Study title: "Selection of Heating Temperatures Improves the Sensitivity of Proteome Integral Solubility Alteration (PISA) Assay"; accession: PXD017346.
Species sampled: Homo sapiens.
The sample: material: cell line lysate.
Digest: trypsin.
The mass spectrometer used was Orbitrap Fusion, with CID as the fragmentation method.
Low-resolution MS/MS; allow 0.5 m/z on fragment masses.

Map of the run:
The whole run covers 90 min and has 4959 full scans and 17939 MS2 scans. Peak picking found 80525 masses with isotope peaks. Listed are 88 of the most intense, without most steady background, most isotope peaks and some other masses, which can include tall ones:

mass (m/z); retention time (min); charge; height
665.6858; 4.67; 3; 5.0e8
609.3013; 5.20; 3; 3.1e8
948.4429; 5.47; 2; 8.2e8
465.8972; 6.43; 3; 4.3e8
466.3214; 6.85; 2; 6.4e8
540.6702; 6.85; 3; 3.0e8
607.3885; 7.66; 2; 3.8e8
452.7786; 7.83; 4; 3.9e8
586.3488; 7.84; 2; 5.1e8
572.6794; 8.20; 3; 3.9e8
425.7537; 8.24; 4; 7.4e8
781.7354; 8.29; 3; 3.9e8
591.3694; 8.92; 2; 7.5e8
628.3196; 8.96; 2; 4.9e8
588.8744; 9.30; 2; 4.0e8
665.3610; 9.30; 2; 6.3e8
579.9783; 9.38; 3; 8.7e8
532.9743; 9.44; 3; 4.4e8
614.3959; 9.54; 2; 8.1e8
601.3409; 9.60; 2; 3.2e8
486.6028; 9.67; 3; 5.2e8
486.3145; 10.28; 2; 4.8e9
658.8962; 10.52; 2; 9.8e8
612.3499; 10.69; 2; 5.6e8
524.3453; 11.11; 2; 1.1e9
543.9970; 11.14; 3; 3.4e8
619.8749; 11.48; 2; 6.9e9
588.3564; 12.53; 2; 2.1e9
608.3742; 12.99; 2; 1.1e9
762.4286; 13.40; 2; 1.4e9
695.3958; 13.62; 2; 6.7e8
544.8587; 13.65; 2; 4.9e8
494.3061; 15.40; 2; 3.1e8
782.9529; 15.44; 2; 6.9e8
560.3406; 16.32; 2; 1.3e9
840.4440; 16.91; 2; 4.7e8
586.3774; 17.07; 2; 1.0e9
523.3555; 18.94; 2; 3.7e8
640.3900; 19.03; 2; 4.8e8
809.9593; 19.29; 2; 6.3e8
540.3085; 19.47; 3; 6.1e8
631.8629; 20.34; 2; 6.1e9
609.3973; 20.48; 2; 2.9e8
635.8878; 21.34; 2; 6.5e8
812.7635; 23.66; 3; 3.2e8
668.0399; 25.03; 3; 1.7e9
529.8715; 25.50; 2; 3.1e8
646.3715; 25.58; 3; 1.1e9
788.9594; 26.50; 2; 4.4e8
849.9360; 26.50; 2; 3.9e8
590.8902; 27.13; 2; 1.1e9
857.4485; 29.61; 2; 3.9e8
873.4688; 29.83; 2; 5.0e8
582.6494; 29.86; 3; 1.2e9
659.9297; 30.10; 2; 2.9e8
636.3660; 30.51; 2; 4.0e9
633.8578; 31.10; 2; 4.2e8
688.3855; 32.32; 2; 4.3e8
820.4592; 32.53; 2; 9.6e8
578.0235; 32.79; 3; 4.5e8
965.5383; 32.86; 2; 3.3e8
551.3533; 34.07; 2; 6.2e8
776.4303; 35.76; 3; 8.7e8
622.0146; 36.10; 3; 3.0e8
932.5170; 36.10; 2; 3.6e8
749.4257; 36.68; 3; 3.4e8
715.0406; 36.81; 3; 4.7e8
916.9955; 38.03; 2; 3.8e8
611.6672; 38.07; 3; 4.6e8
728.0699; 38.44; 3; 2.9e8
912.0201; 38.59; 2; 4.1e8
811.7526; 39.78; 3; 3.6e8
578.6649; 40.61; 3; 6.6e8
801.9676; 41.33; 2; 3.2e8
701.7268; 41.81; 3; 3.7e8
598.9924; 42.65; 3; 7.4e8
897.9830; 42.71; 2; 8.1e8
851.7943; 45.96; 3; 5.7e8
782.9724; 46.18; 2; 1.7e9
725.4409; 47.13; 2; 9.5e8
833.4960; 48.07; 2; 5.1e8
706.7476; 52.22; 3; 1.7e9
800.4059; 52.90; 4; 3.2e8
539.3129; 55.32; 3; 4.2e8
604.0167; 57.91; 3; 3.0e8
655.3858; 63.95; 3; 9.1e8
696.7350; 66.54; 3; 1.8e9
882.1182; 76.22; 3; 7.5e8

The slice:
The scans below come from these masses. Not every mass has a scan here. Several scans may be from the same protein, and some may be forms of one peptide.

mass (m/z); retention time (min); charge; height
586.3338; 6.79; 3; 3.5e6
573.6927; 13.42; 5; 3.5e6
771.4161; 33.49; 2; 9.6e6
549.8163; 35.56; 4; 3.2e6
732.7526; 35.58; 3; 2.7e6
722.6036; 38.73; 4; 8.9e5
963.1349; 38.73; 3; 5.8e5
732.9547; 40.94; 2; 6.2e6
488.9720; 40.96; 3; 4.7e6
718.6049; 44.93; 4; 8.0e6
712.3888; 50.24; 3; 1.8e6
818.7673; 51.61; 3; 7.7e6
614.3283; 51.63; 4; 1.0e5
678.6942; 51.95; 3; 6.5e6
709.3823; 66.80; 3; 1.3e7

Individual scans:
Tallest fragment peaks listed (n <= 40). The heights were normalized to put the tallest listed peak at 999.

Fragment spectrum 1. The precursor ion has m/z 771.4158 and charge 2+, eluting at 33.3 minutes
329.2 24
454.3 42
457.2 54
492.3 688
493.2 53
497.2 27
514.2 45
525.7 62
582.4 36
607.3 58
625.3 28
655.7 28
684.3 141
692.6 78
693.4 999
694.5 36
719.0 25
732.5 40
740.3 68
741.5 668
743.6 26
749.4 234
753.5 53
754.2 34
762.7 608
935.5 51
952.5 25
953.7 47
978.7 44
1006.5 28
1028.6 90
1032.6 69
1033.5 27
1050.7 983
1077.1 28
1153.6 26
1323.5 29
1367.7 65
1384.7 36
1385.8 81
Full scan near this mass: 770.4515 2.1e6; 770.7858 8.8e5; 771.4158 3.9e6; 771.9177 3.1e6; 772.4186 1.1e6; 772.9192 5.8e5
Peaks accounted for:
b1: 329.2
b2: 457.2
y4: 492.3
y4 isotope: 493.2
y10(2+): 607.3
y6-17: 740.3
prec-18(2+): 762.7
b7-18: 1032.6
b7: 1050.7
b10: 1367.7
Suggested sequence: [TMT6plex]-VQQTVQDLFGR + a sodium ion in place of a proton (+21.982 Da) (site open)
Assignment confidence: 30%
Alternatives: nothing close
From: Stress-70 protein, mitochondrial (HSPA9, P38646), if the peptide is right

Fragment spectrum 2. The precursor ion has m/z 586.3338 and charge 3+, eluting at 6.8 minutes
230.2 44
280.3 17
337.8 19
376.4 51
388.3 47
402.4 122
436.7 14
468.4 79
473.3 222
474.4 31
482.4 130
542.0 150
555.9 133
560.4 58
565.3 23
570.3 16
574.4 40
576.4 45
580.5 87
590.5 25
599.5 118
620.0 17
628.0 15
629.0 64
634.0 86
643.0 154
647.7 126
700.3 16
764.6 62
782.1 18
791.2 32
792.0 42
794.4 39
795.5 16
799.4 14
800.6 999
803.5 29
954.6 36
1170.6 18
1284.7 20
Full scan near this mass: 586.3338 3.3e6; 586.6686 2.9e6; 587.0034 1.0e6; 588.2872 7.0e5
Peaks accounted for:
y1: 376.4
b3(2+): 402.4
y2: 473.3
y2 isotope: 474.4
b4(2+): 482.4
b5(2+): 555.9
y3: 560.4
prec-18(3+): 580.5
b6-18(2+): 590.5
b6(2+): 599.5
b7-18(2+): 634.0
b7(2+): 643.0
y4: 647.7
y5: 794.4
y5 isotope: 795.5
b3: 803.5
y6: 954.6
y8: 1170.6
b7: 1284.7
Suggested sequence: [TMT6plex]-K[TMT6plex]SEC[Carbamidomethyl]FSSPK[TMT6plex]
Assignment confidence: 99%
Alternatives: nothing close
From: ORC ubiquitin ligase 1 (OBI1, Q5W0B1)

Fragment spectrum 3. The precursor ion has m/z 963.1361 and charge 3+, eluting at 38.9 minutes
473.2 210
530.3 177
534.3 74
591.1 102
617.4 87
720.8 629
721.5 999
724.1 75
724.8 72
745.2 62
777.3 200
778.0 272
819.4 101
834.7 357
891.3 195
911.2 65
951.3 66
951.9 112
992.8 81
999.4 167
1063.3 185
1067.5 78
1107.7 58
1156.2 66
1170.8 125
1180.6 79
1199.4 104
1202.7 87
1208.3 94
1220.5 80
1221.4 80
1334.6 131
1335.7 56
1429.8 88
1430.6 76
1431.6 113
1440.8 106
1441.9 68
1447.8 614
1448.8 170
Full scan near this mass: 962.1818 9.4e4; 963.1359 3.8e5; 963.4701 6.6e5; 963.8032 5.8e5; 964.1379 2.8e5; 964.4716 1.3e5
Peaks accounted for:
b4-17 or y2: 473.2
y3: 530.3
y8(2+): 534.3
y9(2+): 591.1
y4: 617.4
y11(2+): 720.8
y12(2+): 777.3
y6: 819.4
y13(2+): 834.7
y14(2+) or b8: 891.3
b16(2+): 911.2
y16(2+): 999.4
y17(2+): 1063.3
y8: 1067.5
b10: 1107.7
y19(2+): 1156.2
b21-18(2+): 1170.8
y9: 1180.6
b22(2+): 1208.3
b11: 1220.5
b12: 1334.6
b12 isotope: 1335.7
b13-18: 1429.8
y11: 1440.8
y11 isotope: 1441.9
b13: 1447.8
b13 isotope: 1448.8
Suggested sequence: C[Carbamidomethyl]ELSSSVQTDINLPYLTM[Oxidation]DSSGPK[TMT6plex]
Assignment confidence: 99%
Alternatives: nothing close
From: Stress-70 protein, mitochondrial (HSPA9, P38646)

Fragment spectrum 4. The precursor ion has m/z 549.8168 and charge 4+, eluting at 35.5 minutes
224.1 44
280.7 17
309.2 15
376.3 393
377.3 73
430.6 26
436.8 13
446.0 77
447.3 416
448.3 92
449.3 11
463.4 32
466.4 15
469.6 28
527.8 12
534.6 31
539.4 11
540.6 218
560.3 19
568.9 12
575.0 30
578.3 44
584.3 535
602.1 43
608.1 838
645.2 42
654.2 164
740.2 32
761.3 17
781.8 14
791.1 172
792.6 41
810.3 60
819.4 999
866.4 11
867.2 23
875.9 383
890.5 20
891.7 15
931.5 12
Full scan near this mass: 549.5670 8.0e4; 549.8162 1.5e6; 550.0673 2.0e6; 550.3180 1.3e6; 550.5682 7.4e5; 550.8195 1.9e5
Peaks accounted for:
y2(2+): 224.1
y1: 376.3
y1 isotope: 377.3
y2: 447.3
y12(3+): 469.6
y11(2+): 654.2
b12(2+): 740.2
b14(2+): 819.4
b15(2+): 875.9
b6: 890.5
Suggested sequence: [TMT6plex]-VFSLDVPDHPAATGLAK[TMT6plex]
Assignment confidence: 99%
Alternatives: nothing close
From: Protein phosphatase 1 regulatory subunit 29 (ELFN2, Q5R3F8)

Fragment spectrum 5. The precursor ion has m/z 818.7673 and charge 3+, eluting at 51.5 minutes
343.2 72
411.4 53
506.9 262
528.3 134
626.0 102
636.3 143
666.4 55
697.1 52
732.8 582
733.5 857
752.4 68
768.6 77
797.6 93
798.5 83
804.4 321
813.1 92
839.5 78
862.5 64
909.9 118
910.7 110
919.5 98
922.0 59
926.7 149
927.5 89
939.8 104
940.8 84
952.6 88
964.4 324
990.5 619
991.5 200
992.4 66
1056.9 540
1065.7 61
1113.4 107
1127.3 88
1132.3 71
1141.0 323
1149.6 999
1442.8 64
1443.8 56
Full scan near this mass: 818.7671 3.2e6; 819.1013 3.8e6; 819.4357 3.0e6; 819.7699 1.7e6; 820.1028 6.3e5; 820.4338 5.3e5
Peaks accounted for:
b1: 343.2
b3: 528.3
y5: 636.3
b11(2+): 732.8
b12(2+): 768.6
prec-18(3+): 813.1
b6: 839.5
y7: 862.5
b15(2+): 909.9
y8: 919.5
b7: 952.6
y17(2+): 964.4
y9: 990.5
y9 isotope: 991.5
y19(2+): 1056.9
b8: 1065.7
b19(2+): 1141.0
Suggested sequence: [TMT6plex]-IGQPTLLLYVDAGPETMTQR plus a sodium ion in place of a proton (+21.982 Da), site not determined
Assignment confidence: 90%
Alternatives: nothing close
From: Adenylate kinase isoenzyme 1 (AK1, P00568)

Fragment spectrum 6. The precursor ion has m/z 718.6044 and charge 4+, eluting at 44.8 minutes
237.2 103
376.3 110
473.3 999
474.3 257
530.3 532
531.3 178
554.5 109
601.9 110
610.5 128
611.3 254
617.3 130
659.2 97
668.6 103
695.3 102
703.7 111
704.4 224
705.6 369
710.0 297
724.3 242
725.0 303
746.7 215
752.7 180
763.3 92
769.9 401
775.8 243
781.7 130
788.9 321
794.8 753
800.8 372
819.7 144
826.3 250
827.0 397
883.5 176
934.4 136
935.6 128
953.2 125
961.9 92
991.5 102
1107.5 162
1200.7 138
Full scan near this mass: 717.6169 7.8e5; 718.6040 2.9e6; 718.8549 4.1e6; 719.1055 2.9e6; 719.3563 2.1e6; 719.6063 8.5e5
Relative to scan 3, this peptide measures about 16.00 Da lighter. Recurring here: scan 3's b10, y3 and y4. Shifted by that mass, divided by the ion's charge: scan 3's y13(2+) to 826.3, y16(2+) to 991.5.
Peaks accounted for:
y2(2+): 237.2
y1: 376.3
y2: 473.3
y2 isotope: 474.3
y3: 530.3
y3 isotope: 531.3
b10(2+): 554.5
y4: 617.3
y5: 704.4
b13(2+): 724.3
b7: 763.3
y12(2+): 769.9
y13(2+): 826.3
y14(2+): 883.5
b17(2+): 961.9
y16(2+): 991.5
b10: 1107.5
Suggested sequence: C[Carbamidomethyl]ELSSSVQTDINLPYLTMDSSGPK[TMT6plex]
Assignment confidence: 90%
Alternatives: nothing close
From: Stress-70 protein, mitochondrial (HSPA9, P38646)

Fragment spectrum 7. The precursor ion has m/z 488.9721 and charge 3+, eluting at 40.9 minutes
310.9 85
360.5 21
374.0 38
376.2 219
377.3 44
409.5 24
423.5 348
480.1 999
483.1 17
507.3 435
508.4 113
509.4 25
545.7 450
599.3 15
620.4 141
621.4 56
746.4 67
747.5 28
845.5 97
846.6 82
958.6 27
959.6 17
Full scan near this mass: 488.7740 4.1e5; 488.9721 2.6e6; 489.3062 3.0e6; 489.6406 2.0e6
Peaks accounted for:
y3(2+): 310.9
y4(2+): 360.5
b5(2+): 374.0
y1: 376.2
y1 isotope: 377.3
b6(2+): 423.5
b7(2+): 480.1
y2: 507.3
y2 isotope: 508.4
b8(2+): 545.7
b4: 599.3
y3: 620.4
y3 isotope: 621.4
b5: 746.4
b5 isotope: 747.5
b6: 845.5
b7: 958.6
b7 isotope: 959.6
Suggested sequence: [TMT6plex]-QIGAFVLMK[TMT6plex]
Assignment confidence: 99%
Alternatives: nothing close
From: Stress-70 protein, mitochondrial (HSPA9, P38646)

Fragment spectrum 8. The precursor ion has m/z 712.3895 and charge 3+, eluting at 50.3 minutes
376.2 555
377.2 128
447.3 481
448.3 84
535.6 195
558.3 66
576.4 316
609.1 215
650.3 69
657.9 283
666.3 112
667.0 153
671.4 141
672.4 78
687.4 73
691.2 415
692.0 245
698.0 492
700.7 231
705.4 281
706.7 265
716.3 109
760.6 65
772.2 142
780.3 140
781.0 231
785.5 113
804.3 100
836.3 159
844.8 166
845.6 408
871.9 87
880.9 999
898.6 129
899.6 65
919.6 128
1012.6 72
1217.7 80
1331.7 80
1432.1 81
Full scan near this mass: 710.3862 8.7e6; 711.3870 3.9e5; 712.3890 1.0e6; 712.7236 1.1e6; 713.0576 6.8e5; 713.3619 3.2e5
Peaks accounted for:
y1: 376.2
y1 isotope: 377.2
y2: 447.3
y2 isotope: 448.3
b8(2+): 535.6
b3: 558.3
y3: 576.4
b9(2+): 609.1
b10(2+): 666.3
b4: 671.4
b4 isotope: 672.4
y4-18: 687.4
y4: 705.4
b11(2+): 716.3
b12(2+) or y12-18(2+): 780.3
b5: 785.5
b13(2+): 844.8
b14(2+): 880.9
b6: 898.6
b6 isotope: 899.6
y6: 919.6
b7: 1012.6
b10: 1331.7
Suggested sequence: [TMT6plex]-AWALNLNGFDVEEAK[TMT6plex]
Assignment confidence: 99%
Alternatives: nothing close
From: Cell division cycle protein 20 homolog (CDC20, Q12834)

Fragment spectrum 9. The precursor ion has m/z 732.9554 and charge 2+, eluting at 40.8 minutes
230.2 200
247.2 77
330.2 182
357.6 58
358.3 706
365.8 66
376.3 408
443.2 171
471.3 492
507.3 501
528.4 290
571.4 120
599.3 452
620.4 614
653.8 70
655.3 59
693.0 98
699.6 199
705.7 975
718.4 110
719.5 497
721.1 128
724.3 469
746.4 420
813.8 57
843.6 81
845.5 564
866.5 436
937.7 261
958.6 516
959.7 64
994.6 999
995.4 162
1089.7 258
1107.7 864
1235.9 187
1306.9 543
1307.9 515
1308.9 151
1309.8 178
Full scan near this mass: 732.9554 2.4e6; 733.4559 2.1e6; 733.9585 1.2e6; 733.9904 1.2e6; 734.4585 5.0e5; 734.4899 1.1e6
Same neutral mass as scan 7, in a different charge state and at about the same time. The peaks in common include that scan's b4, b5, b6, b7, y1, y2 and y3.
Peaks accounted for:
a1: 330.2
b1: 358.3
y1: 376.3
a2: 443.2
b2: 471.3
y2: 507.3
b3: 528.4
a4: 571.4
b4: 599.3
y3: 620.4
y4: 719.5
prec-18(2+): 724.3
b5: 746.4
b6: 845.5
y5: 866.5
y6: 937.7
b7: 958.6
b7 isotope: 959.7
y7: 994.6
b8: 1089.7
y8: 1107.7
Suggested sequence: [TMT6plex]-QIGAFVLMK[TMT6plex]
Assignment confidence: 99%
Alternatives: nothing close
From: Stress-70 protein, mitochondrial (HSPA9, P38646)

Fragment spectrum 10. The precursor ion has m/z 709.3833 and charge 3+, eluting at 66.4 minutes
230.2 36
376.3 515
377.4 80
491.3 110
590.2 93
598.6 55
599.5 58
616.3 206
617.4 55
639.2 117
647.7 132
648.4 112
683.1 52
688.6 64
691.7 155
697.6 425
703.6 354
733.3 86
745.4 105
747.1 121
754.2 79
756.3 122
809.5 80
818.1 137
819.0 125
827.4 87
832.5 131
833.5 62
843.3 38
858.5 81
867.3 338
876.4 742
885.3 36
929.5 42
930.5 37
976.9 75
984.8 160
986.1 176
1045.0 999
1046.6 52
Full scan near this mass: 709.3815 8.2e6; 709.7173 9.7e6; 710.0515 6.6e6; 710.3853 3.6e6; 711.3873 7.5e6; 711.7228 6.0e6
Peaks accounted for:
y1: 376.3
y1 isotope: 377.4
y2: 491.3
y8(2+): 599.5
b4: 616.3
b4 isotope: 617.4
b10(2+): 647.7
y10(2+): 691.7
b11(2+): 697.6
prec-18(3+): 703.6
y4: 733.3
b5: 745.4
y11(2+): 756.3
b13-18(2+): 809.5
y5: 832.5
y5 isotope: 833.5
b6: 858.5
b14(2+): 876.4
b7: 929.5
Suggested sequence: [TMT6plex]-SLADELALVDVLEDK[TMT6plex] and a calcium ion in place of two protons (+37.947 Da), position not fixed by the fragments
Assignment confidence: 90%
Alternatives: nothing close
From: L-lactate dehydrogenase B chain (LDHB, P07195)

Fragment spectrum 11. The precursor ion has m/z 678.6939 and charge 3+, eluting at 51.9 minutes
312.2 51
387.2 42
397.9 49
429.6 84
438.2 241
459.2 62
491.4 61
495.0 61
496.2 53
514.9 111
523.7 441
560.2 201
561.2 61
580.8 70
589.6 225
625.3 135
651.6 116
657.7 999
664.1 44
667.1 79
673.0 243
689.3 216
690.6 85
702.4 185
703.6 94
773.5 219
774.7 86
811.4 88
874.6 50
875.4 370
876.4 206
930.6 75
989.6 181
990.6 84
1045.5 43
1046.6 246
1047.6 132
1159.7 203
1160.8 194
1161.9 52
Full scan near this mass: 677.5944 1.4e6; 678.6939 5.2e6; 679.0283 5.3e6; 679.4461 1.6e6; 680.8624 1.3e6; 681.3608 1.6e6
Peaks accounted for:
y2: 312.2
y6(2+) or b6(2+): 438.2
y3: 459.2
y7(2+): 495.0
b8(2+) or y8(2+): 523.7
y4: 560.2
y4 isotope: 561.2
y9(2+): 580.8
y11(2+): 667.1
y5: 689.3
b4: 702.4
b4 isotope: 703.6
b5: 773.5
b5 isotope: 774.7
b6: 874.6
y6: 875.4
y6 isotope: 876.4
b14(2+): 930.6
b7: 989.6
b7 isotope: 990.6
y8: 1045.5
b8: 1046.6
b8 isotope: 1047.6
b9: 1159.7
Suggested sequence: [TMT6plex]-FLVLATDGLWETM[Oxidation]HR
Assignment confidence: 99%
Alternatives: nothing close
From: [Pyruvate dehydrogenase [acetyl-transferring]]-phosphatase 1, mitochondrial (PDP1, Q9P0J1)

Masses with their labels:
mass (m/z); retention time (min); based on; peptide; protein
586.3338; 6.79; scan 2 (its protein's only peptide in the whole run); [TMT6plex]-K[TMT6plex]SEC[Carbamidomethyl]FSSPK[TMT6plex]; OBI1 (rests on one peptide)
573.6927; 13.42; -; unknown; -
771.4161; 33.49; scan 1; [TMT6plex]-VQQTVQDLFGR, carrying a sodium ion in place of a proton (+21.982 Da) at an undetermined site (only a guess); HSPA9, if the peptide is right
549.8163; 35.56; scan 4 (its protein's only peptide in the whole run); [TMT6plex]-VFSLDVPDHPAATGLAK[TMT6plex]; ELFN2 (rests on one peptide)
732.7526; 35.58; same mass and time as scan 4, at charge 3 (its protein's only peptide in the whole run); [TMT6plex]-VFSLDVPDHPAATGLAK[TMT6plex]; ELFN2 (rests on one peptide)
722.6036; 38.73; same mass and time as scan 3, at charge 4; C[Carbamidomethyl]ELSSSVQTDINLPYLTM[Oxidation]DSSGPK[TMT6plex]; HSPA9
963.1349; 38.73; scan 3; C[Carbamidomethyl]ELSSSVQTDINLPYLTM[Oxidation]DSSGPK[TMT6plex]; HSPA9
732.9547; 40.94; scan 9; [TMT6plex]-QIGAFVLMK[TMT6plex]; HSPA9
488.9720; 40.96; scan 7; [TMT6plex]-QIGAFVLMK[TMT6plex]; HSPA9
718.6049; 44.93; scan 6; C[Carbamidomethyl]ELSSSVQTDINLPYLTMDSSGPK[TMT6plex]; HSPA9
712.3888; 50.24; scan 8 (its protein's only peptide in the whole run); [TMT6plex]-AWALNLNGFDVEEAK[TMT6plex]; CDC20 (rests on one peptide)
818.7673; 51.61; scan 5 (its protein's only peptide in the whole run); [TMT6plex]-IGQPTLLLYVDAGPETMTQR plus a sodium ion in place of a proton (+21.982 Da), site not determined; AK1 (rests on one peptide)
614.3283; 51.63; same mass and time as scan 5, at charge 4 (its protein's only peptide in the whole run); [TMT6plex]-IGQPTLLLYVDAGPETMTQR and a sodium ion in place of a proton (+21.982 Da), position not fixed by the fragments; AK1 (rests on one peptide)
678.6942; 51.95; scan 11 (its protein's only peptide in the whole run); [TMT6plex]-FLVLATDGLWETM[Oxidation]HR; PDP1 (rests on one peptide)
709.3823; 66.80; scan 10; [TMT6plex]-SLADELALVDVLEDK[TMT6plex] with a calcium ion in place of two protons (+37.947 Da); the site is not settled; LDHB

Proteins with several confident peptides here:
- Scans 3, 6, 7 and 9: 2 peptides of Stress-70 protein, mitochondrial (HSPA9, P38646). These scans cover residues 165-173 and 317-340 of its 679 residues. Scan 1 may belong here too.